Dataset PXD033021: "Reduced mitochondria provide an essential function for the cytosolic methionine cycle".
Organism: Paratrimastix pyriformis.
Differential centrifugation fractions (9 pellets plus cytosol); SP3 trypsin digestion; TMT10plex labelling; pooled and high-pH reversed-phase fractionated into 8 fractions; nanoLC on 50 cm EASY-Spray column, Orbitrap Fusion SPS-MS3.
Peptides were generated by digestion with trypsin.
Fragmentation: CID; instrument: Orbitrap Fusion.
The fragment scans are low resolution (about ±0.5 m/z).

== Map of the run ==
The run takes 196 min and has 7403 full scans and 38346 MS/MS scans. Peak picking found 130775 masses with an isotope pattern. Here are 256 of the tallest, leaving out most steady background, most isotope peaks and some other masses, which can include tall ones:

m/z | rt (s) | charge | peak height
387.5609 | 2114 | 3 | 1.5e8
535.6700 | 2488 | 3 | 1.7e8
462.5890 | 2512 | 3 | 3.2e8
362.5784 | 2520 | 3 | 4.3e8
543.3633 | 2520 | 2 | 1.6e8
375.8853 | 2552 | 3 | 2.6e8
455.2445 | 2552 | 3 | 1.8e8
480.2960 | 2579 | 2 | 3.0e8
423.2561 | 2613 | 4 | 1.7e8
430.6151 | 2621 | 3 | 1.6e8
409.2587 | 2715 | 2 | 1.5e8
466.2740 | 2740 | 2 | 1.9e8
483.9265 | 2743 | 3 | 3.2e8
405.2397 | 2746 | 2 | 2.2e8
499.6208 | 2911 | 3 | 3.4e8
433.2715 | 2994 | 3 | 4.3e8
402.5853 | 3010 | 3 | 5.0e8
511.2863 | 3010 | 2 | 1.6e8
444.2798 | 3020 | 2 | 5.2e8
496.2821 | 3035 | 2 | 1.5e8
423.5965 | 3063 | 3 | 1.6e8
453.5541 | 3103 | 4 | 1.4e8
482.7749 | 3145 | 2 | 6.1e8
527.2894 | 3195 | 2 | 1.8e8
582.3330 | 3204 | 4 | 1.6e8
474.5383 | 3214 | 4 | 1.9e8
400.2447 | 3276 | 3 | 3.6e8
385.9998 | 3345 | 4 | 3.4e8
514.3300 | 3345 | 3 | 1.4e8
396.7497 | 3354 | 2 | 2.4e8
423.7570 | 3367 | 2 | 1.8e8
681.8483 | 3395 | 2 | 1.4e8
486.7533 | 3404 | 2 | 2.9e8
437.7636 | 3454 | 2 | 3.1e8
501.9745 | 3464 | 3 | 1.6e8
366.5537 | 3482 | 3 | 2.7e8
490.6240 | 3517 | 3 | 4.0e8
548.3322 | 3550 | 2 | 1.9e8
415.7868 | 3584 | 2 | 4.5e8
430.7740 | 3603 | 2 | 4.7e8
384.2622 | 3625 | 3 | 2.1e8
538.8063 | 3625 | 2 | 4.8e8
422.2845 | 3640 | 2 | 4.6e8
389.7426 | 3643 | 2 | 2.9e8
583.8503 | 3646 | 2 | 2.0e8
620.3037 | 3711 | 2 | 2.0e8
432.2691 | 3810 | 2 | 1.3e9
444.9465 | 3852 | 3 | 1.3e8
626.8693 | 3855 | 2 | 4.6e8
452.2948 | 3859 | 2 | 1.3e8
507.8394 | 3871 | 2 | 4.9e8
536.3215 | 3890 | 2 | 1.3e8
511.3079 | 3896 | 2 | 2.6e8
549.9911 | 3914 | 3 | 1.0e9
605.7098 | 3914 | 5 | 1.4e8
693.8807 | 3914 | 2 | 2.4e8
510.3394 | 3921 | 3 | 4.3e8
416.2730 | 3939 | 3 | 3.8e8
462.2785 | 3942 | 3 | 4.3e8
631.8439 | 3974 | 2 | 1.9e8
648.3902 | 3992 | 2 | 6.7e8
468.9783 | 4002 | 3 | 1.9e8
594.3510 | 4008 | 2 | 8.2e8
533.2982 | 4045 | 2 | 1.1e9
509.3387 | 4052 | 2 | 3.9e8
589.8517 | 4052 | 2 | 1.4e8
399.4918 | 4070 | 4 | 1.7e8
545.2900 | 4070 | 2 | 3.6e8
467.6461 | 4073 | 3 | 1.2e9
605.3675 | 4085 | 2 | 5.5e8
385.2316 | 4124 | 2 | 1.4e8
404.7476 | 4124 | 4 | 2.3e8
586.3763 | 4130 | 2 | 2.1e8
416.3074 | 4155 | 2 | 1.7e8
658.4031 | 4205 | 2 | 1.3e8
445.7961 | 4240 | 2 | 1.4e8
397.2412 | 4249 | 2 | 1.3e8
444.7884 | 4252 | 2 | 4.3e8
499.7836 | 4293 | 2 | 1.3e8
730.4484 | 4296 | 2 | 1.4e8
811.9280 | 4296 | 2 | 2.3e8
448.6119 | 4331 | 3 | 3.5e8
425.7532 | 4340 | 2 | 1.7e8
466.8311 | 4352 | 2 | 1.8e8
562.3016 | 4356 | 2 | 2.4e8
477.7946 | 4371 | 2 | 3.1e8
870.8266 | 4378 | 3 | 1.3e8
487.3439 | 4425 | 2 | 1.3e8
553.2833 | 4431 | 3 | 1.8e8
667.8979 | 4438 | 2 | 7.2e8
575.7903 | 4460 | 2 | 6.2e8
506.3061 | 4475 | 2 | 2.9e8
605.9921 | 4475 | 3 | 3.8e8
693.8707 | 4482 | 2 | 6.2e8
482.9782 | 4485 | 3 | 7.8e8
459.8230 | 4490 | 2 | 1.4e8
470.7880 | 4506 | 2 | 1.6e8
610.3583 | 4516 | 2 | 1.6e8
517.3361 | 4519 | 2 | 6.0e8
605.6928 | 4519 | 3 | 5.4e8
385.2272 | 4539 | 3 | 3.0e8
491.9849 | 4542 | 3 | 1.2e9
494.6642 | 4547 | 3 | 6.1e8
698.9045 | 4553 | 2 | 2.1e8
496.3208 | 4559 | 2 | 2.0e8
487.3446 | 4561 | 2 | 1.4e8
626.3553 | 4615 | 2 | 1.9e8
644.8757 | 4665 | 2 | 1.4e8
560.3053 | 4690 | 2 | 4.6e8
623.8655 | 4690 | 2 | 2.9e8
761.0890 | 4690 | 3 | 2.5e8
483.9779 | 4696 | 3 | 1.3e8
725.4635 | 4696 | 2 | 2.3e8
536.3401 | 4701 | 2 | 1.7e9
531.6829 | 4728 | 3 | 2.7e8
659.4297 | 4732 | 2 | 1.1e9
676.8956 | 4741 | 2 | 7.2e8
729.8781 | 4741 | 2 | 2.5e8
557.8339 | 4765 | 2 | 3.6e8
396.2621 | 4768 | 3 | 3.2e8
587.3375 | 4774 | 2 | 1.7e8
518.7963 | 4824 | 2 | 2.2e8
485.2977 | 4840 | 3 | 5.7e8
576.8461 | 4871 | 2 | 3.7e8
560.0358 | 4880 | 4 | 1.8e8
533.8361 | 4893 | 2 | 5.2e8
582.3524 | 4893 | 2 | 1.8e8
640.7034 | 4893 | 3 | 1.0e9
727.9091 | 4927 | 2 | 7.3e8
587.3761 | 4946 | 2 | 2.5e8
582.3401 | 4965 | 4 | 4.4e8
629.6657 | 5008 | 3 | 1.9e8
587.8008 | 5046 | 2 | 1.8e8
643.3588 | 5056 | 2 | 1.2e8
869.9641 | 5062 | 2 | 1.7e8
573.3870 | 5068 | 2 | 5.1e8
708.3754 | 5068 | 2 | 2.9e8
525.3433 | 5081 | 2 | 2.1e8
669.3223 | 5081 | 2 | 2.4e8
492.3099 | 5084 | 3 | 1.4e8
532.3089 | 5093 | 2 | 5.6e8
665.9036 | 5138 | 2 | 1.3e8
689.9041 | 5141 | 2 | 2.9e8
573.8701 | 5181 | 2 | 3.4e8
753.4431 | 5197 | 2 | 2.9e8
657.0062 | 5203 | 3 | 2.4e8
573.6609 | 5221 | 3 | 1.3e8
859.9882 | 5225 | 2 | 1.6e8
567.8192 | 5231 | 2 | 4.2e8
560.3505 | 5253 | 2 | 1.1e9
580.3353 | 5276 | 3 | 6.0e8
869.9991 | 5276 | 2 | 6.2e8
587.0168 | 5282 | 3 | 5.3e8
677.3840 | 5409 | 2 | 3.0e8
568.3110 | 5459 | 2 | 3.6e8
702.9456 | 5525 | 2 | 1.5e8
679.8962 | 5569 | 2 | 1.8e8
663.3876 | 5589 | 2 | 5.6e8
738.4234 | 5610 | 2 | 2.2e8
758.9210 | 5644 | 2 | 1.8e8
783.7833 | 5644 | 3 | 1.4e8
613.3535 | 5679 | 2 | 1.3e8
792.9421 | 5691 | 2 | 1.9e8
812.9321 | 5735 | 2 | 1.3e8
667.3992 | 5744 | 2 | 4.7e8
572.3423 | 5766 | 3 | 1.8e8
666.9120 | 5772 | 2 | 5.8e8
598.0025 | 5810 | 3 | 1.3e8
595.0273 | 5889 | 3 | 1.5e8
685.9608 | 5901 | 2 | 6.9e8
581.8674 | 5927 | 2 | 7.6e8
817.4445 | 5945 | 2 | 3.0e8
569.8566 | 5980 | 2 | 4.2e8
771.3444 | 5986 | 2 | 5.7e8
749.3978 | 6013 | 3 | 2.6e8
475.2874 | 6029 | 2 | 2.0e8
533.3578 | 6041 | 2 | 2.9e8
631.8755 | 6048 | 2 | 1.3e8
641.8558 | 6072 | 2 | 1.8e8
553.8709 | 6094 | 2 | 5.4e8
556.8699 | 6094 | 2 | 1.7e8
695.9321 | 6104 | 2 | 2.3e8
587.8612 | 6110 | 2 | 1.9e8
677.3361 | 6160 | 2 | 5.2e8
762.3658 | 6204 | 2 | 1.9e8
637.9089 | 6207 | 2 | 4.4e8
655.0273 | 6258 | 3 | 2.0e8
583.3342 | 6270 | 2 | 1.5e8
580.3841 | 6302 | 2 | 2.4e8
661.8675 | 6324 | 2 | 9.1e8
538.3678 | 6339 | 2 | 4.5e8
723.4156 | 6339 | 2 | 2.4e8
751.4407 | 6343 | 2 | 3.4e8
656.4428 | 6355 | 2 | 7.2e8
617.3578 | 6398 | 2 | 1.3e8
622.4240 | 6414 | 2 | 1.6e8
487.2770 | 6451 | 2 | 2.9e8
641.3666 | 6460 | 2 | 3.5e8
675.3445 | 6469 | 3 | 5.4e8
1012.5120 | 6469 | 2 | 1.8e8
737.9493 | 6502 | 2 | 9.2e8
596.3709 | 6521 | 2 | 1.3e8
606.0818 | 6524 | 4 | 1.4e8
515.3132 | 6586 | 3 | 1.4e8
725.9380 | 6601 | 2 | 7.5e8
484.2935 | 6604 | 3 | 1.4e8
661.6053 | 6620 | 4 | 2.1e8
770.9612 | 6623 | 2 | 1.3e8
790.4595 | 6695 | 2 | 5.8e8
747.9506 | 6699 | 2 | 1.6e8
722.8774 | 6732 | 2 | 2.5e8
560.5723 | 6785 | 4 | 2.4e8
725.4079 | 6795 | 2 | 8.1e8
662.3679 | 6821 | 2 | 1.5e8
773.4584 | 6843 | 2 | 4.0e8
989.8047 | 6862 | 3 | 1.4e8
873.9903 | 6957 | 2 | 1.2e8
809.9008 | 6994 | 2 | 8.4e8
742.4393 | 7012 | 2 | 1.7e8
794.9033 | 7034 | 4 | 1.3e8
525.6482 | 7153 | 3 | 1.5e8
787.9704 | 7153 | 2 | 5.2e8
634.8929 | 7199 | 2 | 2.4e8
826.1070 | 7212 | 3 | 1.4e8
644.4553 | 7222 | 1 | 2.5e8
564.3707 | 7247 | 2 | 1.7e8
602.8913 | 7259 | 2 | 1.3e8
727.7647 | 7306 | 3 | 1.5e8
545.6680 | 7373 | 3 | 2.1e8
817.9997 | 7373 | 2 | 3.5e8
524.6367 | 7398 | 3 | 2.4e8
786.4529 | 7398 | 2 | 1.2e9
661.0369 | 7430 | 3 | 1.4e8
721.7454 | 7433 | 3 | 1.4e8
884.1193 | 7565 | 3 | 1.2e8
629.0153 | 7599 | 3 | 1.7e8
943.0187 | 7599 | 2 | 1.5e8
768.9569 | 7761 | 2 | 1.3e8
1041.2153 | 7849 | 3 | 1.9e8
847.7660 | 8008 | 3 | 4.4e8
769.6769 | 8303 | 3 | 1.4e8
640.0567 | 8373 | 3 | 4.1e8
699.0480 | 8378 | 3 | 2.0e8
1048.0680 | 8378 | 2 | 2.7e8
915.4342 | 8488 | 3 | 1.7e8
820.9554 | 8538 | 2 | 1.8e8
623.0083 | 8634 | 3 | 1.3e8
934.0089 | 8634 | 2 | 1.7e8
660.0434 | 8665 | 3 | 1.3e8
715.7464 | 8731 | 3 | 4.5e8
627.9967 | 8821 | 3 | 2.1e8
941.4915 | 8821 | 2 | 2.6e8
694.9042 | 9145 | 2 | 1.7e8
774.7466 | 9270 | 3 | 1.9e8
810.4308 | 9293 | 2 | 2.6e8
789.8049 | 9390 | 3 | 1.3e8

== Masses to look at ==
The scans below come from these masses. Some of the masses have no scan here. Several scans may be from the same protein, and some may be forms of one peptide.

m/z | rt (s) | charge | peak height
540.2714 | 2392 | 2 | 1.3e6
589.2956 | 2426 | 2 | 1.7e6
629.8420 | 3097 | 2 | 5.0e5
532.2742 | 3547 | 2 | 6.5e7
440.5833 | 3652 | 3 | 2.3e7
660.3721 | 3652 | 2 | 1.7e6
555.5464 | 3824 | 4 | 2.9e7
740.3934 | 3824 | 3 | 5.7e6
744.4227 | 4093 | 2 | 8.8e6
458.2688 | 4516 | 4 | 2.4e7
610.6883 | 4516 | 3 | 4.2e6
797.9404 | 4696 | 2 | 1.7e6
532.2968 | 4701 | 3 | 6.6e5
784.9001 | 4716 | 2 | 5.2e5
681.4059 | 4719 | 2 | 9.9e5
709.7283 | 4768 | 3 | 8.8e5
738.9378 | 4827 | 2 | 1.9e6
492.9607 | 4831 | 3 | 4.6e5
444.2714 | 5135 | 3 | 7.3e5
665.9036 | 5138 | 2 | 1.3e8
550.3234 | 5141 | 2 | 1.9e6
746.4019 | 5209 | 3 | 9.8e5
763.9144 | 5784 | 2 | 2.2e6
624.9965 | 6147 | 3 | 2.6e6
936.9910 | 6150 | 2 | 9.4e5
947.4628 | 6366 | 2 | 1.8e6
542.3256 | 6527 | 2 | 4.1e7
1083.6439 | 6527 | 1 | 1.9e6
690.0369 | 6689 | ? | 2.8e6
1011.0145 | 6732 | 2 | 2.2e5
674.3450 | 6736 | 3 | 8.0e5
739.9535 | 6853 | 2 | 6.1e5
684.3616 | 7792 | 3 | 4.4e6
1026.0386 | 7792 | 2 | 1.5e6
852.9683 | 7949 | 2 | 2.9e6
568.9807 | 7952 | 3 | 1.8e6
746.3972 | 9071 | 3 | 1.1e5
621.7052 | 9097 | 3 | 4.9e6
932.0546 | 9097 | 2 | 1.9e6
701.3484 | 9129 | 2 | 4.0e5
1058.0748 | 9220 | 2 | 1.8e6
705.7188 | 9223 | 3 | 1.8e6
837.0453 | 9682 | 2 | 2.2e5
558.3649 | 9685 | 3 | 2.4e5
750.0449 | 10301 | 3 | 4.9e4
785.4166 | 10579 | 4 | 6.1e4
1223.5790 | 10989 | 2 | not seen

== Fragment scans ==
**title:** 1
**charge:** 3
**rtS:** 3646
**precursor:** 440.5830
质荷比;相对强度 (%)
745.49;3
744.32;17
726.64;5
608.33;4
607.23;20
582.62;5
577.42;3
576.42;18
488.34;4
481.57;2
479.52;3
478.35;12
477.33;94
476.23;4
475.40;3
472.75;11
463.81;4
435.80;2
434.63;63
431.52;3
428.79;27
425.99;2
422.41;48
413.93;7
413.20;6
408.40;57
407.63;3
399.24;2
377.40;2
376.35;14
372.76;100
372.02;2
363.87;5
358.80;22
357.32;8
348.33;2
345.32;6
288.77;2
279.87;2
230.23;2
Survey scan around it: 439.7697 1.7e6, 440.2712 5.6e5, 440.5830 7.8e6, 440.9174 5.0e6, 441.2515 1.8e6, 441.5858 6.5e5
Annotated peaks:
  288.77 y(3)²⁺
  345.32 b(1)
  357.32 y(4)²⁺
  372.76 b(4)²⁺
  376.35 y(1)
  377.40 y(1) M+1
  422.41 b(5)²⁺
  434.63 prec-H2O³⁺
  472.75 b(6)²⁺
  477.33 y(2)
  478.35 y(2) M+1
  488.34 y(6)²⁺
  576.42 y(3)
  577.42 y(3) M+1
  607.23 b(3)
  608.33 b(3) M+1
  744.32 b(4)
  745.49 b(4) M+1
Match: (tmt)-DFDHVTK(tmt)
Probability: 85%

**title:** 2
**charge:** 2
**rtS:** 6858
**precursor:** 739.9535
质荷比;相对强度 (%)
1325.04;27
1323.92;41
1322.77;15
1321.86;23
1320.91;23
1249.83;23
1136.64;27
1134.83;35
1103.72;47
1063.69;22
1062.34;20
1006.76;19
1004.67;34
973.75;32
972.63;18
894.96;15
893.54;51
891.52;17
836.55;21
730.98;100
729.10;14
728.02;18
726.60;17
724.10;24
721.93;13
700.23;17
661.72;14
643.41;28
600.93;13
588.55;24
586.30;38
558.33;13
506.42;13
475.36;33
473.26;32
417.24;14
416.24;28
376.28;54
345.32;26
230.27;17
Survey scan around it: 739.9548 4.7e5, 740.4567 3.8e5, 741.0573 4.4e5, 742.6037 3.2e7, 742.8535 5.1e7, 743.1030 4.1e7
Annotated peaks:
  345.32 b(1)
  376.28 y(1)
  473.26 b(2)
  475.36 y(2)
  558.33 a(3)
  586.30 b(3)
  588.55 y(3)
  643.41 b(4)
  730.98 prec-H2O²⁺
  836.55 y(5)
  891.52 b(6)
  893.54 y(6)
  1004.67 b(7)
  1006.76 y(7)
  1103.72 b(8)
  1134.83 y(8)
Match: (tmt)-DQLGTFLVK(tmt)
Probability: 99%

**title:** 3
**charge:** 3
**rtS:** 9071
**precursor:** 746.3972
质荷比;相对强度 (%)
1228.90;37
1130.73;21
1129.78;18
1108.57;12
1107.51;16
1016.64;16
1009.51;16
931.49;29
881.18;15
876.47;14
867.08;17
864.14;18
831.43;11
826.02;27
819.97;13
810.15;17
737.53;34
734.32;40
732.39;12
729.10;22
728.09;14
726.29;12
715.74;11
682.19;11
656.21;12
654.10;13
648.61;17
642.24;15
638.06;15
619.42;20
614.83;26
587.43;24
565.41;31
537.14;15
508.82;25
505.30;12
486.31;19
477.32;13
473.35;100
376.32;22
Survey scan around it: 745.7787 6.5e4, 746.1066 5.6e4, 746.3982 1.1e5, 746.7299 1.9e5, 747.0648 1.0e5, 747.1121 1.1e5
Annotated peaks:
  376.32 y(1)
  473.35 y(2)
  505.30 y(6)²⁺
  508.82 b(7)²⁺
  565.41 b(8)²⁺
  587.43 y(3)
  614.83 b(9)²⁺
  734.32 y(4) or y(10)²⁺
  826.02 b(12)²⁺
  831.43 y(5)-H2O
  931.49 b(14)²⁺
  1009.51 y(6)
  1016.64 b(7)
  1129.78 b(8)
  1228.90 b(9)
Match: (tmt)-LLADEMNLVC(cam)DFNPK(tmt)
Probability: 99%

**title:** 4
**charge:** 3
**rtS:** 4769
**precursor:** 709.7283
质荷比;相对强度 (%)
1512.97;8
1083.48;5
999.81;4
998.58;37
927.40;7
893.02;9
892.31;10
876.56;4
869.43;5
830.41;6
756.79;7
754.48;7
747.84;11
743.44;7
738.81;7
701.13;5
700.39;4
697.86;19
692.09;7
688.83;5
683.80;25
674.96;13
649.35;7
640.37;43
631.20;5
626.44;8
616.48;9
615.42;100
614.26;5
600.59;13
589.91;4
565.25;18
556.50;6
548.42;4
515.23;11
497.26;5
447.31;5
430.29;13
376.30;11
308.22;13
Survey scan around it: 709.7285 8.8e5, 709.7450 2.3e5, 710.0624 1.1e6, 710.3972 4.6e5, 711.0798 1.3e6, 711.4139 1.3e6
Annotated peaks:
  308.22 y(4)²⁺
  376.30 y(1)
  430.29 b(2)
  447.31 y(2)
  548.42 b(8)²⁺
  556.50 y(9)-H2O²⁺
  565.25 y(9)²⁺
  589.91 b(9)-H2O²⁺
  615.42 y(4)
  616.48 y(4) M+1
  626.44 b(4)
  640.37 b(10)-H2O²⁺
  649.35 b(10)²⁺
  683.80 b(11)-H2O²⁺
  743.44 y(5)
  747.84 b(12)-H2O²⁺
  754.48 b(5)
  756.79 b(12)²⁺
  830.41 y(6)
  869.43 b(6)
  876.56 b(15)²⁺
  998.58 b(7)
  1512.97 b(12)
Match: (tmt)-SIPVQDEPTTSQPAAK(tmt)
Probability: 99%

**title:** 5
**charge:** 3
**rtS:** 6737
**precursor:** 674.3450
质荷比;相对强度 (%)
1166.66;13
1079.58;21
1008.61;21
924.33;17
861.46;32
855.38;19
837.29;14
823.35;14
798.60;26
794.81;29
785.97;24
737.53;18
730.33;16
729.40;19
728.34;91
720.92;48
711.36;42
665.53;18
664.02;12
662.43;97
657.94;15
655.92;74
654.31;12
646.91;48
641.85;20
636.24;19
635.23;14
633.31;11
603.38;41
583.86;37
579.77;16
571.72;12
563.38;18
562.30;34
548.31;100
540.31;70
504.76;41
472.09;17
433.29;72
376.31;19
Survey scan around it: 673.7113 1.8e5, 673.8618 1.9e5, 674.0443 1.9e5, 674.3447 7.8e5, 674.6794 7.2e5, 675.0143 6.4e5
Annotated peaks:
  376.31 y(1)
  433.29 y(2)
  472.09 y(7)²⁺
  504.76 b(7)²⁺
  540.31 b(8)²⁺
  548.31 y(3)
  583.86 b(9)²⁺
  603.38 b(10)-H2O²⁺
  633.31 b(4)
  655.92 b(11)²⁺
  711.36 y(4)
  728.34 b(12)-H2O²⁺
  737.53 b(12)²⁺
  785.97 b(13)-H2O²⁺
  794.81 b(13)²⁺
  823.35 b(14)²⁺
  855.38 y(6)
  861.46 b(6)
  1008.61 b(7)
  1079.58 b(8)
  1166.66 b(9)
Match: (tmt)-AQFGPMFASGSYDGK(tmt)
Probability: 99%

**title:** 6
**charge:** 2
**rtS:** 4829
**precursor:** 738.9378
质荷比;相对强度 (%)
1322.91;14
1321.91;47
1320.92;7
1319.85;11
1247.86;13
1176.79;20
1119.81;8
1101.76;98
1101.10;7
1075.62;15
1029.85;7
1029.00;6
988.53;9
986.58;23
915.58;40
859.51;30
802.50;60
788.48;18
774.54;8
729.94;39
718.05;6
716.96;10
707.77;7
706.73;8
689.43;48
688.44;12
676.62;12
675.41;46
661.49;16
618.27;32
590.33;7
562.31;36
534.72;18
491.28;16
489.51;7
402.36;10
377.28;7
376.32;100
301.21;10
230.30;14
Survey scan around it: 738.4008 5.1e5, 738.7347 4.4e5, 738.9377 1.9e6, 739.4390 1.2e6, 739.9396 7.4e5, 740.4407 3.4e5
Annotated peaks:
  301.21 b(1)
  376.32 y(1)
  377.28 y(1) M+1
  402.36 b(2)
  491.28 y(2)
  562.31 y(3)
  590.33 a(4)
  618.27 b(4)
  675.41 y(4)
  689.43 b(5)
  729.94 prec-H2O²⁺
  774.54 a(6)
  788.48 y(5)
  802.50 b(6)
  859.51 y(6)
  915.58 b(7)
  986.58 b(8)
  988.53 y(7)
  1075.62 y(8)
  1101.76 b(9)
  1176.79 y(9)
Match: (tmt)-ATSEAIIADK(tmt)
Probability: 99%

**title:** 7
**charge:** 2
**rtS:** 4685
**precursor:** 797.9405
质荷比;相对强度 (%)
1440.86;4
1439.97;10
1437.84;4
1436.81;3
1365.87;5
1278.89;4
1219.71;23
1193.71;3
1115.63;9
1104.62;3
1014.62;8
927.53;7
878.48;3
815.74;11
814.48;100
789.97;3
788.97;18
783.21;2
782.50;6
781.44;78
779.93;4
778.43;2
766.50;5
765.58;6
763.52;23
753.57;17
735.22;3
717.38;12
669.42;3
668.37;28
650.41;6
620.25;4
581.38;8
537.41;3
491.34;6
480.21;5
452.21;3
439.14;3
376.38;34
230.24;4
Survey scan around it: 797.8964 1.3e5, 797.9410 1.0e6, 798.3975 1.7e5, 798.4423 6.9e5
Annotated peaks:
  376.38 y(1)
  452.21 a(2)
  480.21 b(2)
  491.34 y(2)
  581.38 b(3)
  620.25 y(3)
  650.41 b(4)-H2O
  668.37 b(4)
  669.42 b(4) M+1
  717.38 y(4)
  763.52 b(5)-H2O
  781.44 b(5)
  782.50 b(5) M+1
  788.97 prec-H2O²⁺
  814.48 y(5)
  878.48 b(6)
  927.53 y(6)
  1014.62 y(7)
  1104.62 b(8)
  1115.63 y(8)
  1219.71 b(9)
Match: (tmt)-SYTSLPPEDK(tmt)
Probability: 99%

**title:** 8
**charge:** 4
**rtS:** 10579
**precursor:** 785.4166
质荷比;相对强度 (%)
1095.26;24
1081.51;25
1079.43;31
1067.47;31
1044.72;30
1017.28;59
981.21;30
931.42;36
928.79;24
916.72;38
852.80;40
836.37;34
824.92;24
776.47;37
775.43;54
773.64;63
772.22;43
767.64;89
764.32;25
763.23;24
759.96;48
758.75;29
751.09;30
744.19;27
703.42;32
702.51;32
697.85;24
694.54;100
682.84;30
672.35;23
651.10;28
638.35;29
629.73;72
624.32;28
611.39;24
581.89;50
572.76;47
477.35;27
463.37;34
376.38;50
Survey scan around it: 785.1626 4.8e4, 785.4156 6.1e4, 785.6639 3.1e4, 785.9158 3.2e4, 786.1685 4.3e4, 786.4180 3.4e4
Annotated peaks: none
Match: no peptide assigned

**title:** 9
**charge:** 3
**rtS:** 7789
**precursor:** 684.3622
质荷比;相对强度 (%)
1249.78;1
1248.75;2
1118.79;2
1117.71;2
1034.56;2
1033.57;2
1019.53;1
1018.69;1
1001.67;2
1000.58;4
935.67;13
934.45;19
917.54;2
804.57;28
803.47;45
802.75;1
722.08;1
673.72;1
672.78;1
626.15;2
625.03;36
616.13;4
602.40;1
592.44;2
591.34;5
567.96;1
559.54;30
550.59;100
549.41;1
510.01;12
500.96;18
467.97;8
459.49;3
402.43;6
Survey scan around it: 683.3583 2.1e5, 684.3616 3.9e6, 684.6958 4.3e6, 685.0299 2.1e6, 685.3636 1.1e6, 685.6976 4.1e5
Annotated peaks:
  467.97 y(8)²⁺
  500.96 b(8)-H2O²⁺
  510.01 b(8)²⁺
  550.59 b(9)-H2O²⁺
  559.54 b(9)²⁺
  591.34 y(5)
  592.44 y(5) M+1
  602.40 b(4)
  625.03 b(10)²⁺
  803.47 y(7)
  917.54 b(7)
  934.45 y(8)
  1000.58 b(8)-H2O
  1001.67 b(8)-H2O M+1
  1018.69 b(8)
  1033.57 y(9)
  1117.71 b(9)
  1248.75 b(10)
  1249.78 b(10) M+1
Match: (tmt)-SITASDLTVMPDPATFR
Probability: 90%

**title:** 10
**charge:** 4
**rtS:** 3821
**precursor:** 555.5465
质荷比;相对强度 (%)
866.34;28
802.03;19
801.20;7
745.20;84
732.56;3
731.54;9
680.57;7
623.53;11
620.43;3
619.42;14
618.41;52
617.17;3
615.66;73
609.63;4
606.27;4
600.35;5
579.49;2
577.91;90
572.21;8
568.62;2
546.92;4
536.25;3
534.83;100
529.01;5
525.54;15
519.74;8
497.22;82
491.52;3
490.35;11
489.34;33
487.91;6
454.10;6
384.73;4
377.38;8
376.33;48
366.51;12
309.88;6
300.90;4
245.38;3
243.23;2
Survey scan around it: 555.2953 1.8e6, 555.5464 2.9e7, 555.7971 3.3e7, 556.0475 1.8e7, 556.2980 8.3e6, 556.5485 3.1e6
Annotated peaks:
  245.38 y(2)²⁺
  366.51 y(4)²⁺
  376.33 y(1)
  377.38 y(1) M+1
  487.91 y(6)²⁺
  489.34 y(2)
  490.35 y(2) M+1
  497.22 b(11)³⁺
  534.83 b(12)³⁺
  577.91 b(13)³⁺
  615.66 b(14)³⁺
  618.41 y(3)
  619.42 y(3) M+1
  623.53 b(9)²⁺
  680.57 b(10)²⁺
  731.54 y(4)
  732.56 y(4) M+1
  745.20 b(11)²⁺
  866.34 b(13)²⁺
Match: (tmt)-LHHEC(cam)GPGQNEIELK(tmt)
Probability: 99%

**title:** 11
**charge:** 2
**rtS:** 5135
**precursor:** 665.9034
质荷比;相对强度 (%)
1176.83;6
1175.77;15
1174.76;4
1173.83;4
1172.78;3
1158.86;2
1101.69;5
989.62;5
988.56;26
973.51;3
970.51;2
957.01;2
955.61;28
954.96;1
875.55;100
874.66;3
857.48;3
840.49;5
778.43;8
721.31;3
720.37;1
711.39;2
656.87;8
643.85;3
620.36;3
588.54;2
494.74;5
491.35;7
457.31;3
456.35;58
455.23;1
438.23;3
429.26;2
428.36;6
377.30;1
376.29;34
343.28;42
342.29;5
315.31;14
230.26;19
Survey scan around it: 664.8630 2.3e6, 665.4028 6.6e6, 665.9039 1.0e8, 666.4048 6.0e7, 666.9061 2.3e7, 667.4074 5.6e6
Annotated peaks:
  315.31 a(1)
  343.28 b(1)
  376.29 y(1)
  377.30 y(1) M+1
  428.36 a(2)
  456.35 b(2)
  457.31 b(2) M+1
  491.35 y(2)
  494.74 y(7)²⁺
  620.36 y(3)
  656.87 prec-H2O²⁺
  711.39 b(5)
  721.31 y(4)
  778.43 y(5)
  840.49 b(6)
  857.48 y(6)-H2O
  875.55 y(6)
  955.61 b(7)
  970.51 y(7)-H2O
  988.56 y(7)
  989.62 y(7) M+1
Match: (tmt)-ILPGTEDK(tmt)
Probability: 99%

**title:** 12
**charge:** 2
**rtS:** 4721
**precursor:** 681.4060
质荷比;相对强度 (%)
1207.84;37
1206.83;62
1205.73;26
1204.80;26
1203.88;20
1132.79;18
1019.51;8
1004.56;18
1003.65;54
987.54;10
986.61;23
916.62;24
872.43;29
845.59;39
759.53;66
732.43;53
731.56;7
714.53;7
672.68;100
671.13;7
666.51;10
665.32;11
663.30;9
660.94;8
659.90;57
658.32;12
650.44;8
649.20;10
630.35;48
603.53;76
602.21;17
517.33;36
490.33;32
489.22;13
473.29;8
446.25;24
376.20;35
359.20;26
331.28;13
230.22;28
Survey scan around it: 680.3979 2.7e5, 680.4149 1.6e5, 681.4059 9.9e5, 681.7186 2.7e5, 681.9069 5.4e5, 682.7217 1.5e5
Annotated peaks:
  331.28 a(1)
  359.20 b(1)
  376.20 y(1)
  446.25 b(2)
  473.29 y(2)-NH3
  489.22 a(3)
  490.33 y(2)
  517.33 b(3)
  603.53 y(3)
  630.35 b(4)
  672.68 prec-H2O²⁺
  714.53 y(4)-H2O
  731.56 a(5)
  732.43 y(4)
  759.53 b(5)
  845.59 y(5)
  872.43 b(6)
  916.62 y(6)
  986.61 b(7)
  987.54 b(7) M+1
  1003.65 y(7)
  1004.56 y(7) M+1
Match: (tmt)-ESAIELNK(tmt)
Probability: 99%

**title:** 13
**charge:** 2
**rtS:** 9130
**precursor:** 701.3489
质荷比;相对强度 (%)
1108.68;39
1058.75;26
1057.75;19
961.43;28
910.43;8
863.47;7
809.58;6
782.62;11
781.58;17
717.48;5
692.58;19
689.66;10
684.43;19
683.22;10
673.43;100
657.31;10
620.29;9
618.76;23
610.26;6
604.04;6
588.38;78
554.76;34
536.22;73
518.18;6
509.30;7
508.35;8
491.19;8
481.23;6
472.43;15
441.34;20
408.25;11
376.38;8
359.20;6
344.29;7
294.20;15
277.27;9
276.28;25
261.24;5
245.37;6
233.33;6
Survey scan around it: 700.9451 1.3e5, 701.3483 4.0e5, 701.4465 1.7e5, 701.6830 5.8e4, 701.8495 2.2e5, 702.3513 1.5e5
Annotated peaks:
  276.28 y(2)-H2O
  294.20 y(2)
  441.34 y(3)
  588.38 b(3)
  673.43 a(4)
  684.43 b(4)-NH3 or y(5)-NH3
  692.58 prec-H2O²⁺
  781.58 b(5)-NH3
  782.62 b(5)-NH3 M+1
  1057.75 y(8)
  1108.68 b(7)
Match: (tmt)-DENIPYFQF
Probability: 99%

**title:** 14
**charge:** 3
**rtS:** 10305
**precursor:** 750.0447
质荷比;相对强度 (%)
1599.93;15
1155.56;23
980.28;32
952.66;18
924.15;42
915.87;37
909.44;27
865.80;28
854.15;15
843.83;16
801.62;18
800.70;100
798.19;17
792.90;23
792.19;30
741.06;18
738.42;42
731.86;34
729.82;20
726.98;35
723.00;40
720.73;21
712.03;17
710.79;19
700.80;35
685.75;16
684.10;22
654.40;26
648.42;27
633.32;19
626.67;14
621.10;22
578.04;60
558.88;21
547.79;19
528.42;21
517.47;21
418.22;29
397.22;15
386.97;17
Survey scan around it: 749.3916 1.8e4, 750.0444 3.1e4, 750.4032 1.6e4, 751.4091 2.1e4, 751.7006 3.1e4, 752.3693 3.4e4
Annotated peaks:
  418.22 y(3)
  517.47 y(4)
  528.42 b(6)²⁺
  578.04 b(7)²⁺
  648.42 y(5)
  685.75 b(9)²⁺
  800.70 b(11)²⁺
  915.87 b(13)²⁺
  980.28 b(14)²⁺
  1599.93 b(11)
Match: (tmt)-ITYWDFVSQMVMVENR via the M+1 peak
Probability: 90%

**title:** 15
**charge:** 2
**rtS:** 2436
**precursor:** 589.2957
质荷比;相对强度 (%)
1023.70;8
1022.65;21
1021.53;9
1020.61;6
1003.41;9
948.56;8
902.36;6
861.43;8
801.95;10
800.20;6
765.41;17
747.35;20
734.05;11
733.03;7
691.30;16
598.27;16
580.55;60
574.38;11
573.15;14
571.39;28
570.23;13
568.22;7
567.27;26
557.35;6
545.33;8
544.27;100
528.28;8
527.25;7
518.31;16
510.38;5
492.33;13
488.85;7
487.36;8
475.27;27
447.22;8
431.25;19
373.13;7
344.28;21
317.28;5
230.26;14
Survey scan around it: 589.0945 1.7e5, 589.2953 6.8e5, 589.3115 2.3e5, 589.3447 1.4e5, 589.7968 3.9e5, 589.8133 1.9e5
Annotated peaks:
  344.28 b(1)
  373.13 y(3)-NH3
  447.22 a(2)
  475.27 b(2)
  487.36 y(4)
  570.23 y(5)-H2O
  571.39 y(5)-NH3
  573.15 b(3)-NH3
  580.55 prec-H2O²⁺
  691.30 b(4)
  902.36 b(6)
  1003.41 b(7)
Match: (tmt)-NMDTPNTR
Probability: 80%

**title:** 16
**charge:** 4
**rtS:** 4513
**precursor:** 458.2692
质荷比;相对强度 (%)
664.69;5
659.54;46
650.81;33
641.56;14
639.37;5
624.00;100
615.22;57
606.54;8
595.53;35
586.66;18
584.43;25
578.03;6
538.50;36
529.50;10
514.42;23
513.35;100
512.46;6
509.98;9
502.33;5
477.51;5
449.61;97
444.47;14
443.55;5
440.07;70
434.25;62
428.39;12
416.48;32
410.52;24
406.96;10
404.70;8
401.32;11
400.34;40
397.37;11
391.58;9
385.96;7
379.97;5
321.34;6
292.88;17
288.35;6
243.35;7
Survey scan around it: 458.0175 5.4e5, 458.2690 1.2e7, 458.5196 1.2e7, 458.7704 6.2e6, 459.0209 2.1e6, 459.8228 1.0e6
Annotated peaks:
  288.35 y(2)
  292.88 b(4)²⁺
  397.37 y(10)³⁺
  400.34 b(2)
  401.32 y(3)
  406.96 b(7)²⁺
  416.48 y(11)³⁺
  440.07 y(12)³⁺
  444.47 y(7)-H2O²⁺
  502.33 y(4)
  509.98 y(8)²⁺
  513.35 b(3)
  514.42 b(3) M+1
  529.50 y(9)-H2O²⁺
  538.50 y(9)²⁺
  584.43 b(4)
  595.53 y(10)²⁺
  624.00 y(11)²⁺
  639.37 y(5)
  641.56 b(5)
  659.54 y(12)²⁺
Match: (tmt)-LGIAGNGLHEHTILR
Probability: 99%

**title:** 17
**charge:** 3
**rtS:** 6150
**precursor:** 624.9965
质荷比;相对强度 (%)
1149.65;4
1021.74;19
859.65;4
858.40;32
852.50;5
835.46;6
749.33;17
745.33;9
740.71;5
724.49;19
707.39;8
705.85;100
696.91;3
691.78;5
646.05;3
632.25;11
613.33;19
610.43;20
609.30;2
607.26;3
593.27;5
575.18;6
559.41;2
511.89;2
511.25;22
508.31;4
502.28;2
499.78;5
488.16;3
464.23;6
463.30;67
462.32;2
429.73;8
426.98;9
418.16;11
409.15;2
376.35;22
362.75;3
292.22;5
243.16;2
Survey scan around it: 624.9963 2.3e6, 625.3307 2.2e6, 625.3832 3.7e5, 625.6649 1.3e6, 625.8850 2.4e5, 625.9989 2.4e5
Annotated peaks:
  362.75 y(4)²⁺
  376.35 y(1)
  426.98 y(5)²⁺
  429.73 b(6)²⁺
  463.30 y(2)
  464.23 y(2) M+1
  488.16 b(2)
  502.28 b(7)-H2O²⁺
  508.31 y(6)²⁺
  511.25 b(7)²⁺
  559.41 b(3)
  610.43 y(3)
  613.33 y(8)-H2O²⁺ or b(4)-NH3
  632.25 b(9)²⁺
  696.91 b(10)-H2O²⁺
  705.85 b(10)²⁺
  707.39 y(4)-NH3
  724.49 y(4)
  745.33 b(5)
  835.46 y(5)-NH3
  852.50 y(5)
  858.40 b(6)
  1021.74 b(7)
  1149.65 b(8)
Match: (tmt)-EEAADLYQNFSK(tmt)
Probability: 99%

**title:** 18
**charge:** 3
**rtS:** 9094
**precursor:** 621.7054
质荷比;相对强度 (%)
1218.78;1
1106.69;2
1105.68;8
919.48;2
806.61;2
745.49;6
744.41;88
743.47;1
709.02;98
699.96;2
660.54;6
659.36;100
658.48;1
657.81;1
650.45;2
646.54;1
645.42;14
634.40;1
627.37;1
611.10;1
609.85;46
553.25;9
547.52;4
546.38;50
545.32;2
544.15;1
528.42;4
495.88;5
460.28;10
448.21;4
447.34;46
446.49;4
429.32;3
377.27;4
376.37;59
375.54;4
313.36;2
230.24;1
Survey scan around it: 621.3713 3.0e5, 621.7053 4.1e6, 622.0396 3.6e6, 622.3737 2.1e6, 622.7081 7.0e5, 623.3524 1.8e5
Annotated peaks:
  376.37 y(1)
  377.27 y(1) M+1
  429.32 y(2)-H2O
  447.34 y(2)
  448.21 y(2) M+1
  460.28 b(7)²⁺
  495.88 b(8)²⁺
  528.42 y(3)-H2O
  545.32 b(3)-H2O
  546.38 y(3)
  547.52 y(3) M+1
  553.25 b(9)²⁺
  609.85 b(10)²⁺
  634.40 b(4)
  645.42 y(4)
  646.54 y(4) M+1
  650.45 b(11)-H2O²⁺
  659.36 b(11)²⁺
  709.02 b(12)²⁺
  744.41 b(13)²⁺
  806.61 b(6)
  919.48 b(7)
  1105.68 b(9)
  1106.69 b(9) M+1
  1218.78 b(10)
Match: (tmt)-VSFADGLADLVVAK(tmt)
Probability: 99%

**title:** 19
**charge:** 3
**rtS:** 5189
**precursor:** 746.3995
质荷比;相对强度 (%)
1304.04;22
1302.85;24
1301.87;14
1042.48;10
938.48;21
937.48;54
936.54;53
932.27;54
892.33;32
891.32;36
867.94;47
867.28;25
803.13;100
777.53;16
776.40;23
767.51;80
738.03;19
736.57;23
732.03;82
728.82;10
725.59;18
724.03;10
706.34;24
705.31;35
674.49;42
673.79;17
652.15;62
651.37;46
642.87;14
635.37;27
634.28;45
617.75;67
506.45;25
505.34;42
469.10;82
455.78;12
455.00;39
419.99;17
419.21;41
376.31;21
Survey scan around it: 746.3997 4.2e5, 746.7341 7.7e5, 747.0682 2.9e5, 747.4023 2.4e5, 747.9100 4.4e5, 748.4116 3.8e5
Annotated peaks:
  376.31 y(1)
  419.21 b(6)²⁺
  469.10 b(7)²⁺
  505.34 y(2)
  617.75 b(10)²⁺
  634.28 y(3)
  651.37 y(10)²⁺
  673.79 b(11)²⁺
  705.31 y(4)
  776.40 y(5)
  867.28 b(15)²⁺
  891.32 y(6)
  936.54 b(7)
Match: (tmt)-LAGHDNVPAEIDAAEEK(tmt)
Probability: 99%

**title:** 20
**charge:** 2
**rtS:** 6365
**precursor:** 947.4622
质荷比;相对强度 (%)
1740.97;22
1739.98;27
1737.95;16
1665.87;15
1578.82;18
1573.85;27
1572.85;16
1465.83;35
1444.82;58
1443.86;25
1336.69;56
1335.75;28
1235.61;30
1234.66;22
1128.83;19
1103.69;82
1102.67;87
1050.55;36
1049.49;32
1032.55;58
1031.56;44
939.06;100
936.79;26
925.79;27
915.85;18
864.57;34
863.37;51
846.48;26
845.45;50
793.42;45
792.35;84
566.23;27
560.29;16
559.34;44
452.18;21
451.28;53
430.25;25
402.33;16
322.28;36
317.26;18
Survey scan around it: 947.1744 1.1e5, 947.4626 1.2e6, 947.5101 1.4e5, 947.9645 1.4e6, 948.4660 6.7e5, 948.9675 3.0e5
Annotated peaks:
  317.26 b(1)
  322.28 y(2)
  402.33 a(2)
  430.25 b(2)
  451.28 y(3)
  452.18 y(3) M+1
  559.34 b(3)
  560.29 b(3) M+1
  566.23 y(4)
  792.35 y(6)
  793.42 y(6) M+1
  845.45 b(6)
  846.48 b(6) M+1
  863.37 y(7)
  1031.56 b(7)
  1049.49 y(8)
  1102.67 b(8)
  1234.66 y(10)
  1335.75 y(11)
  1443.86 b(11)
  1572.85 b(12)
Match: (tmt)-SIETGQWAPEDEFR
Probability: 99%

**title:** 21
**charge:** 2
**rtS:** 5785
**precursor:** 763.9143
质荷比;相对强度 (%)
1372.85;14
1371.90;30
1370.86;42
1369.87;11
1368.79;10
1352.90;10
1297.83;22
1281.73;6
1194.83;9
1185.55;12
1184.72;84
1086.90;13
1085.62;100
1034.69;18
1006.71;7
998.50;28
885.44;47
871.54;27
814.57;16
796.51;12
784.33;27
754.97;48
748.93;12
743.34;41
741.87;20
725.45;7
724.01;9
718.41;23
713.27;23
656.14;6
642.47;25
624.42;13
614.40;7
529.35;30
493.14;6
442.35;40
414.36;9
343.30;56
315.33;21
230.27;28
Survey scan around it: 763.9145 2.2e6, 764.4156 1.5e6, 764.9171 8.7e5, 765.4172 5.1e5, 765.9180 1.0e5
Annotated peaks:
  315.33 a(1)
  343.30 b(1)
  414.36 a(2)
  442.35 b(2)
  493.14 y(4)
  529.35 b(3)
  614.40 a(4)
  624.42 b(4)-H2O
  642.47 b(4)
  656.14 y(5)
  713.27 y(6)
  725.45 b(5)-H2O
  743.34 b(5)
  754.97 prec-H2O²⁺
  784.33 y(7)
  796.51 b(6)-H2O
  814.57 b(6)
  871.54 b(7)
  885.44 y(8)
  998.50 y(9)
  1006.71 a(8)
  1034.69 b(8)
  1085.62 y(10)
  1184.72 y(11)
  1185.55 y(11) M+1
  1281.73 b(10)
Match: (tmt)-LVSLTAGYC(cam)SAR
Probability: 99%

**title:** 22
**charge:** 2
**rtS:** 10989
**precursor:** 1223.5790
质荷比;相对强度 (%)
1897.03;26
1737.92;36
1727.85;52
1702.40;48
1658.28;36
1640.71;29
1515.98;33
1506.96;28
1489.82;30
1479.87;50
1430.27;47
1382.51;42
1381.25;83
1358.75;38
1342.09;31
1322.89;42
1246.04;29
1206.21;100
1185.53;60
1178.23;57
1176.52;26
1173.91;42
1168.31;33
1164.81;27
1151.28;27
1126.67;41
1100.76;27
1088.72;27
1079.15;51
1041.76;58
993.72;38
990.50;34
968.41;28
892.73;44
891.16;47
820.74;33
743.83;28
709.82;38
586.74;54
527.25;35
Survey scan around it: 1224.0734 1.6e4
Annotated peaks: none
Match: none found

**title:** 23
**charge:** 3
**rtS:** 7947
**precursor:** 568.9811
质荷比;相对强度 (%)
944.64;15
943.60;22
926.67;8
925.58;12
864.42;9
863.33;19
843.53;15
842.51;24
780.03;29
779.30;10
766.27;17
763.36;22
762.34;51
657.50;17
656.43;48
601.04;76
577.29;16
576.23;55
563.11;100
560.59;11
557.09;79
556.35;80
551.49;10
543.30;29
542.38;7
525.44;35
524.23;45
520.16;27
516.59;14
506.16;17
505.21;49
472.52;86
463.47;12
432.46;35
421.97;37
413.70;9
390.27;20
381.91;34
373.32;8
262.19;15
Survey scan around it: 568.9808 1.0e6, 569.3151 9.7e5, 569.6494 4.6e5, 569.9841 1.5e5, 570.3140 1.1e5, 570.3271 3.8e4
Annotated peaks:
  262.19 y(2)
  381.91 y(6)²⁺
  390.27 y(3)
  432.46 y(7)²⁺
  463.47 b(6)-H2O²⁺
  472.52 b(6)²⁺
  505.21 y(4)
  506.16 y(4) M+1
  543.30 b(3)
  556.35 b(7)-H2O²⁺
  563.11 prec-H2O³⁺
  576.23 y(5)
  577.29 y(5) M+1
  601.04 b(8)²⁺
  656.43 b(4)
  657.50 b(4) M+1
  762.34 y(6)
  763.36 y(6) M+1
  766.27 b(11)²⁺
  842.51 b(5)
  843.53 b(5) M+1
  863.33 y(7)
  864.42 y(7) M+1
  925.58 b(6)-H2O
  926.67 b(6)-H2O M+1
  943.60 b(6)
  944.64 b(6) M+1
Match: (tmt)-TVIIWTWADQSR
Probability: 99%

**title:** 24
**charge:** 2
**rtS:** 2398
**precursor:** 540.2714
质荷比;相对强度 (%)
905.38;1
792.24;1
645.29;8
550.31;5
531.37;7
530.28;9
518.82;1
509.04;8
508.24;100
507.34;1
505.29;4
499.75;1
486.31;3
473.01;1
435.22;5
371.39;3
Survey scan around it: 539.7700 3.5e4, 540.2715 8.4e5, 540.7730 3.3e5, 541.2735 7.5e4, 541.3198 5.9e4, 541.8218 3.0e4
Annotated peaks:
  435.22 y(3)
  530.28 b(3)
  550.31 y(4)
  645.29 b(4)
  792.24 b(5)
  905.38 b(6)
Match: (tmt)-NADDM(ox)LR
Probability: 99%

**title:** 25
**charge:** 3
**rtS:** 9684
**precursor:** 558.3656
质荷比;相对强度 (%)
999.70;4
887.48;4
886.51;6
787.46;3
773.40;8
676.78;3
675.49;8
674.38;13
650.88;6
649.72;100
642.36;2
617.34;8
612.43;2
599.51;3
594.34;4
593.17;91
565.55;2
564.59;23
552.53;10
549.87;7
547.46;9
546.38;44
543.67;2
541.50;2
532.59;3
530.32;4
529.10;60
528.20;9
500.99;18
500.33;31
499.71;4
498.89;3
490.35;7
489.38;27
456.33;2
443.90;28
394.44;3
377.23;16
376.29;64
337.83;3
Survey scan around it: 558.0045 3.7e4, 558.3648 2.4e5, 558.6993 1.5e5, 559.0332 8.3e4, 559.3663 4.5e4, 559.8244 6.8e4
Annotated peaks:
  337.83 y(5)²⁺
  376.29 y(1)
  377.23 y(1) M+1
  394.44 y(6)²⁺
  443.90 b(6)²⁺
  456.33 b(2)
  489.38 y(2)
  490.35 y(2) M+1
  500.33 b(7)²⁺
  529.10 b(8)²⁺
  546.38 y(3)
  547.46 y(3) M+1
  552.53 prec-H2O³⁺
  564.59 b(9)²⁺
  593.17 b(10)²⁺
  617.34 y(4)
  642.36 b(4)
  649.72 b(11)²⁺
  674.38 y(5)
  773.40 b(5)
  787.46 y(6)
  886.51 b(6)
  887.48 b(6) M+1
  999.70 b(7)
Match: (tmt)-LLSVMILGAGLK(tmt)
Probability: 99%

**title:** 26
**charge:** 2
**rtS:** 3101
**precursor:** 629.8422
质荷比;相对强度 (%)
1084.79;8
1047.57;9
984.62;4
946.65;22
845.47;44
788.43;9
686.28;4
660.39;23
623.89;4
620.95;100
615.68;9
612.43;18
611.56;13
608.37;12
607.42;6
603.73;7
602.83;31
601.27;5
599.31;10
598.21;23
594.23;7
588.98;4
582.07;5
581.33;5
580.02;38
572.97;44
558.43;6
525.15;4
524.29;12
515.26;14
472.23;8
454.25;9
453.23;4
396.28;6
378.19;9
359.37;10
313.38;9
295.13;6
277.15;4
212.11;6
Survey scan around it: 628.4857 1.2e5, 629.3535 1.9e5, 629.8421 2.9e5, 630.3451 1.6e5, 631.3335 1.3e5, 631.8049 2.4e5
Annotated peaks:
  212.11 b(2)
  295.13 b(3)-H2O
  313.38 b(3)
  359.37 y(3)
  396.28 b(4)-H2O
  453.23 b(5)-H2O
  454.25 b(5)-NH3 or y(4)-H2O
  472.23 y(4)
  515.26 y(10)-H2O²⁺
  524.29 y(10)²⁺
  572.97 y(11)²⁺
  581.33 b(6)-H2O
  582.07 b(6)-NH3
  620.95 prec-H2O²⁺
  660.39 y(6)
  686.28 b(7)
  788.43 y(7)
  845.47 y(8)
  946.65 y(9)
  1047.57 y(10)
  1084.79 b(11)
Match: NPTTGQSTLALR
Probability: 99%

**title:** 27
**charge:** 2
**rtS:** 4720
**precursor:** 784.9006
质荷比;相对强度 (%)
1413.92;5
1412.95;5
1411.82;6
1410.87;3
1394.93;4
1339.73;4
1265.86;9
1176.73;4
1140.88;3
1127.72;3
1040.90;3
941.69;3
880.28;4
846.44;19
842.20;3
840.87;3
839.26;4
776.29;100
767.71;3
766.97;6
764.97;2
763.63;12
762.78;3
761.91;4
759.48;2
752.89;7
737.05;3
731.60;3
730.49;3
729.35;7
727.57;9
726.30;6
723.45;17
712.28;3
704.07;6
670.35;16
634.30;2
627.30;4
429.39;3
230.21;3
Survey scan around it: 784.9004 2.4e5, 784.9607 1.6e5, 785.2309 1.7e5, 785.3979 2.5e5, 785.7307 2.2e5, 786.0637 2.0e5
Annotated peaks:
  776.29 prec-H2O²⁺
  1176.73 y(9)
  1265.86 b(8)
  1394.93 b(9)
Match: (tmt)-YQLQC(cam)TIEER
Probability: 98%

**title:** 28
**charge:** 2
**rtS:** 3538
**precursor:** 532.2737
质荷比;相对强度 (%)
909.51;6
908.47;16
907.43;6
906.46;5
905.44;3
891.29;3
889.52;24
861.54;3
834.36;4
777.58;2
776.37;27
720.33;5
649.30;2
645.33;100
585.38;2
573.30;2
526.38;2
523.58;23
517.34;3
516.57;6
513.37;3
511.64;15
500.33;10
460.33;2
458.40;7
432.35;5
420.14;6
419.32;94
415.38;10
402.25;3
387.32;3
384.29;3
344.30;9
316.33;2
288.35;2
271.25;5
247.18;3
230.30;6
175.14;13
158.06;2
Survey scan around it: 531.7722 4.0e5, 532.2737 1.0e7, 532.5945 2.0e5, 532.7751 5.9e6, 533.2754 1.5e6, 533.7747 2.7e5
Against scan 24, the neutral mass is about 16.00 Da lighter. The peaks in common include scan 24's b(4). Shifted by that mass: that scan's b(5) to 776.37, b(6) to 889.52, y(3) to 419.32.
Annotated peaks:
  158.06 y(1)-NH3
  175.14 y(1)
  271.25 y(2)-NH3
  288.35 y(2)
  316.33 a(1)
  344.30 b(1)
  387.32 a(2)
  402.25 y(3)-NH3
  415.38 b(2)
  419.32 y(3)
  420.14 y(3) M+1
  513.37 b(3)-NH3
  523.58 prec-H2O²⁺
  645.33 b(4)
  649.30 y(5)
  720.33 y(6)
  776.37 b(5)
  861.54 a(6)
  889.52 b(6)
Match: (tmt)-NADDMLR
Probability: 98%

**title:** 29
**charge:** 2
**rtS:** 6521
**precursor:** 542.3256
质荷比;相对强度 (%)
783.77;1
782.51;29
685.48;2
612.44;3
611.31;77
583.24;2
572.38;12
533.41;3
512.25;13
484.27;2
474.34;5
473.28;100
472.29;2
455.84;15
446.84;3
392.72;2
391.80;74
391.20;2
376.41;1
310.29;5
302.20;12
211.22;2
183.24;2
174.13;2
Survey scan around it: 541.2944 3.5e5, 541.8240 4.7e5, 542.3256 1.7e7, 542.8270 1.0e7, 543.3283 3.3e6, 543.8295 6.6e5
Annotated peaks:
  174.13 b(1)
  302.20 b(2)
  391.80 y(5)²⁺
  455.84 y(6)²⁺
  473.28 y(2)
  474.34 y(2) M+1
  512.25 b(4)
  533.41 prec-H2O²⁺
  572.38 y(3)
  583.24 a(5)
  611.31 b(5)
  612.44 b(5) M+1
  685.48 y(4)
  782.51 y(5)
Match: (ac)-MQPIVPK(tmt)
Probability: 99%

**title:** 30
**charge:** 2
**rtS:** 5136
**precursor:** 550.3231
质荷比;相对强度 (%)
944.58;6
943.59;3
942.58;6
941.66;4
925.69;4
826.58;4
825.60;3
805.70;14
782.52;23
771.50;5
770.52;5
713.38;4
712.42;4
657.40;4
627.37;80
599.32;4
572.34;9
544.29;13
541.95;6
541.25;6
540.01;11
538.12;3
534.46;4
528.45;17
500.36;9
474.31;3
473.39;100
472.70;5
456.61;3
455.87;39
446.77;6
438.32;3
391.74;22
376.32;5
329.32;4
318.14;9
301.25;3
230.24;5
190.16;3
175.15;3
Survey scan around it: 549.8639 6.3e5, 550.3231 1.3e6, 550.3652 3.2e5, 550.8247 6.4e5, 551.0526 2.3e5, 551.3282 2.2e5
Relative to scan 29, the neutral mass is about 15.99 Da heavier. The peaks in common include scan 29's y(2), y(3), y(5), y(5)²⁺ and y(6)²⁺. Moved by the same mass: scan 29's b(1) to 190.16, b(2) to 318.14, b(4) to 528.45, b(5) to 627.37.
Annotated peaks:
  190.16 b(1)
  301.25 b(2)-NH3
  318.14 b(2)
  376.32 y(1)
  391.74 y(5)²⁺
  455.87 y(6)²⁺
  473.39 y(2)
  474.31 y(2) M+1
  500.36 a(4)
  528.45 b(4)
  572.34 y(3)
  599.32 a(5)
  627.37 b(5)
  782.52 y(5)
Match: (ac)-M(ox)QPIVPK(tmt)
Probability: 99%

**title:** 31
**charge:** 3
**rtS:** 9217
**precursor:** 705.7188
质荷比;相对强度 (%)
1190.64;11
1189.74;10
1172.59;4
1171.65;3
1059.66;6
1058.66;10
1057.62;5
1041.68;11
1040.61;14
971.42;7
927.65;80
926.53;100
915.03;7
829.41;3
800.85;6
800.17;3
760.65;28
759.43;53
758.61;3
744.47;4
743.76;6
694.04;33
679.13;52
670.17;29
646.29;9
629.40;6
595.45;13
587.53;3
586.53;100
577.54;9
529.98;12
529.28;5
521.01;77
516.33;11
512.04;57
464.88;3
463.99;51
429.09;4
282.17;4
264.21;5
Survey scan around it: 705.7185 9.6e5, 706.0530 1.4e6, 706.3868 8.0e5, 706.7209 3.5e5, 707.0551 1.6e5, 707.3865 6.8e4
Annotated peaks:
  463.99 y(8)²⁺
  516.33 y(4)
  521.01 b(8)-H2O²⁺
  529.28 y(9)²⁺
  529.98 b(8)²⁺
  586.53 b(9)-H2O²⁺
  595.45 b(9)²⁺
  629.40 y(5)
  646.29 b(4)
  670.17 y(12)-H2O²⁺ or y(12)-NH3²⁺
  679.13 y(12)²⁺
  743.76 b(12)²⁺
  759.43 b(5)
  829.41 y(7)
  926.53 y(8)
  1040.61 b(8)-H2O
  1041.68 b(8)-H2O M+1
  1057.62 y(9)
  1058.66 b(8)
  1059.66 b(8) M+1
  1171.65 b(9)-H2O
  1189.74 b(9)
Match: (tmt)-GIDMLPTTMPEAIEVLR
Probability: 99%

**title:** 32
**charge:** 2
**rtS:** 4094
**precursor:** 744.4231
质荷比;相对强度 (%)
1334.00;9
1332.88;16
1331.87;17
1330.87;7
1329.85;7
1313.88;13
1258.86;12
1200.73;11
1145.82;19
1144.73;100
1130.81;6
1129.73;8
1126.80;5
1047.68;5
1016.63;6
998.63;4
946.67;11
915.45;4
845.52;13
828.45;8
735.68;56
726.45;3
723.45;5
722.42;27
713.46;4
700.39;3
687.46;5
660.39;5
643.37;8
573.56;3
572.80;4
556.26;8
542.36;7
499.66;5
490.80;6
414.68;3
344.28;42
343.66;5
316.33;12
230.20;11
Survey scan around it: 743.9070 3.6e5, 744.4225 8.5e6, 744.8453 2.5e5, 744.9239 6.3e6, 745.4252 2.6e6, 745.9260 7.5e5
Against scan 26, this peptide measures about 229.16 Da heavier. The peaks in common include scan 26's y(6), y(8), y(9), y(10) and y(11)²⁺. Moved by the same mass: that scan's b(3) to 542.36, b(7) to 915.45, b(11) to 1313.88.
Annotated peaks:
  316.33 a(1)
  344.28 b(1)
  542.36 b(3)
  572.80 y(11)²⁺
  643.37 b(4)
  660.39 y(6)
  700.39 b(5)
  735.68 prec-H2O²⁺
  828.45 b(6)
  845.52 y(8)
  915.45 b(7)
  946.67 y(9)
  998.63 b(8)-H2O
  1016.63 b(8)
  1047.68 y(10)
  1126.80 y(11)-H2O
  1129.73 b(9)
  1130.81 b(9) M+1
  1144.73 y(11)
  1145.82 y(11) M+1
  1200.73 b(10)
  1313.88 b(11)
Match: (tmt)-NPTTGQSTLALR
Probability: 99%

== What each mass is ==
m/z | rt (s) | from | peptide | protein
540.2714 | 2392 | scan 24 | (tmt)-NADDM(ox)LR | Glutamine synthetase (A0ABQ8UJ02)
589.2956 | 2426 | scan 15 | (tmt)-NMDTPNTR (uncertain) | Proteasome subunit beta type-7 (A0ABQ8V282), if the peptide is right
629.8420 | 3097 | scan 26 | NPTTGQSTLALR | tRNAHis guanylyltransferase (A0ABQ8UR26)
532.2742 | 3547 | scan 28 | (tmt)-NADDMLR | Glutamine synthetase (A0ABQ8UJ02)
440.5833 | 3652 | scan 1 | (tmt)-DFDHVTK(tmt) | Glutamine synthetase (A0ABQ8UJ02)
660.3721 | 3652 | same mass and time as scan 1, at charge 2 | (tmt)-DFDHVTK(tmt) | Glutamine synthetase (A0ABQ8UJ02)
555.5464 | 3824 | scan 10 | (tmt)-LHHEC(cam)GPGQNEIELK(tmt) | Glutamine synthetase (A0ABQ8UJ02)
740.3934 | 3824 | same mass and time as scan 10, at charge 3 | (tmt)-LHHEC(cam)GPGQNEIELK(tmt) | Glutamine synthetase (A0ABQ8UJ02)
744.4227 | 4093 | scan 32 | (tmt)-NPTTGQSTLALR | tRNAHis guanylyltransferase (A0ABQ8UR26)
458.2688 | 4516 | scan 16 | (tmt)-LGIAGNGLHEHTILR | Glutamine synthetase (A0ABQ8UJ02)
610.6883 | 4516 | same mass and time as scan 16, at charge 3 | (tmt)-LGIAGNGLHEHTILR | Glutamine synthetase (A0ABQ8UJ02)
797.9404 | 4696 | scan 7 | (tmt)-SYTSLPPEDK(tmt) | Glutamine synthetase (A0ABQ8UJ02)
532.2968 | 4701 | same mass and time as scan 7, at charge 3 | (tmt)-SYTSLPPEDK(tmt) | Glutamine synthetase (A0ABQ8UJ02)
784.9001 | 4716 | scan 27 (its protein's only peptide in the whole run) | (tmt)-YQLQC(cam)TIEER | Flagella associated protein (A0ABQ8ULT4) (rests on one peptide)
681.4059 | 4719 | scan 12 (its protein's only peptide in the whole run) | (tmt)-ESAIELNK(tmt) | U6 snRNA-associated Sm protein LSm7 (A0ABQ8UQI8) (rests on one peptide)
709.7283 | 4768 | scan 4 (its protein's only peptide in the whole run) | (tmt)-SIPVQDEPTTSQPAAK(tmt) | Run domain Beclin-1 interacting and cysteine-rich containing protein (A0ABQ8UDF6) (rests on one peptide)
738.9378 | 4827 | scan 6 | (tmt)-ATSEAIIADK(tmt) | Proteasome subunit beta type-7 (A0ABQ8V282)
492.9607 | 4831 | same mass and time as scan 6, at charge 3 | (tmt)-ATSEAIIADK(tmt) | Proteasome subunit beta type-7 (A0ABQ8V282)
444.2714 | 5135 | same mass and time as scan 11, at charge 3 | (tmt)-ILPGTEDK(tmt) | Glutamine synthetase (A0ABQ8UJ02)
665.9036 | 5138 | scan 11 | (tmt)-ILPGTEDK(tmt) | Glutamine synthetase (A0ABQ8UJ02)
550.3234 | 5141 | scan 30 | (ac)-M(ox)QPIVPK(tmt) | Glutamine synthetase (A0ABQ8UJ02)
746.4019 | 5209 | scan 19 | (tmt)-LAGHDNVPAEIDAAEEK(tmt) | Uncharacterized protein (A0ABQ8UTX9)
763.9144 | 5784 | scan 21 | (tmt)-LVSLTAGYC(cam)SAR | tRNAHis guanylyltransferase (A0ABQ8UR26)
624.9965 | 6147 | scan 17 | (tmt)-EEAADLYQNFSK(tmt) | Glutamine synthetase (A0ABQ8UJ02)
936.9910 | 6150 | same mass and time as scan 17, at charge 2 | (tmt)-EEAADLYQNFSK(tmt) | Glutamine synthetase (A0ABQ8UJ02)
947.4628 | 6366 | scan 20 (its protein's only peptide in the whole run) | (tmt)-SIETGQWAPEDEFR | protein-serine/threonine phosphatase (A0ABQ8UDQ0) (rests on one peptide)
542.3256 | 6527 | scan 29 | (ac)-MQPIVPK(tmt) | Glutamine synthetase (A0ABQ8UJ02)
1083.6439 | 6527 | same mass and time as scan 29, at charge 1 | (ac)-MQPIVPK(tmt) | Glutamine synthetase (A0ABQ8UJ02)
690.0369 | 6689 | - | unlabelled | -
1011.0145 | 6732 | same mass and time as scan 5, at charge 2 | (tmt)-AQFGPMFASGSYDGK(tmt) | Protein transport protein SEC13 (A0ABQ8ULM1)
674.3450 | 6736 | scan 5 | (tmt)-AQFGPMFASGSYDGK(tmt) | Protein transport protein SEC13 (A0ABQ8ULM1)
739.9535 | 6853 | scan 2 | (tmt)-DQLGTFLVK(tmt) | Uncharacterized protein (A0ABQ8UTX9)
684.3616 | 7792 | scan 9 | (tmt)-SITASDLTVMPDPATFR | Glutamine synthetase (A0ABQ8UJ02)
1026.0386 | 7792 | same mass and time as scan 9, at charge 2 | (tmt)-SITASDLTVMPDPATFR | Glutamine synthetase (A0ABQ8UJ02)
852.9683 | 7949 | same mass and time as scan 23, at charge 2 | (tmt)-TVIIWTWADQSR | Protein transport protein SEC13 (A0ABQ8ULM1)
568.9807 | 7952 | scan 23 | (tmt)-TVIIWTWADQSR | Protein transport protein SEC13 (A0ABQ8ULM1)
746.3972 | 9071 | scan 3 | (tmt)-LLADEMNLVC(cam)DFNPK(tmt) | Glutamine synthetase (A0ABQ8UJ02)
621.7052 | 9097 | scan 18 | (tmt)-VSFADGLADLVVAK(tmt) | tRNAHis guanylyltransferase (A0ABQ8UR26)
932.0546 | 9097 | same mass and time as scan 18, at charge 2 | (tmt)-VSFADGLADLVVAK(tmt) | tRNAHis guanylyltransferase (A0ABQ8UR26)
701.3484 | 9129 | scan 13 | (tmt)-DENIPYFQF | Glutamine synthetase (A0ABQ8UJ02)
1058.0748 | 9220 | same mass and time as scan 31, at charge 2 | (tmt)-GIDMLPTTMPEAIEVLR | Glutamine synthetase (A0ABQ8UJ02)
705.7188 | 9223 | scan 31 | (tmt)-GIDMLPTTMPEAIEVLR | Glutamine synthetase (A0ABQ8UJ02)
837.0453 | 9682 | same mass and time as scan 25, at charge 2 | (tmt)-LLSVMILGAGLK(tmt) | Glutamine synthetase (A0ABQ8UJ02)
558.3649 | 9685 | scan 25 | (tmt)-LLSVMILGAGLK(tmt) | Glutamine synthetase (A0ABQ8UJ02)
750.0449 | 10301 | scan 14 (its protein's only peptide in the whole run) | (tmt)-ITYWDFVSQMVMVENR via the M+1 peak | Run domain Beclin-1 interacting and cysteine-rich containing protein (A0ABQ8UDF6) (rests on one peptide)
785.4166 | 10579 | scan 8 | unlabelled | -
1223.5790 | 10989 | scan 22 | unlabelled | -

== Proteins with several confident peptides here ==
- Scans 1, 3, 7, 9, 10, 11, 13, 16, 17, 24, 25, 28, 29, 30 and 31: 13 peptides of Glutamine synthetase (PAPYR_6825, A0ABQ8UJ02). These scans cover residues 1-7, 23-31, 44-55, 69-85, 153-162, 184-198, 205-211, 218-232, 235-249, 322-329, 345-356, 372-378 and 385-401 of its 435 residues.
- Scans 2 and 19: 2 peptides of Uncharacterized protein (PAPYR_560, A0ABQ8UTX9). These scans cover residues 149-165 and 253-261 of its 373 residues.
- Scans 4 and 14: 2 peptides of Run domain Beclin-1 interacting and cysteine-rich containing protein (PAPYR_7236, A0ABQ8UDF6). These scans cover residues 50-65 and 897-912 of its 1284 residues.
- Scans 5 and 23: 2 peptides of Protein transport protein SEC13 (PAPYR_3823, A0ABQ8ULM1). These scans cover residues 132-146 and 301-312 of its 368 residues.
- Scans 18, 21, 26 and 32: 3 peptides of tRNAHis guanylyltransferase (PAPYR_2326, A0ABQ8UR26). These scans cover residues 108-119, 258-269 and 279-292 of its 362 residues.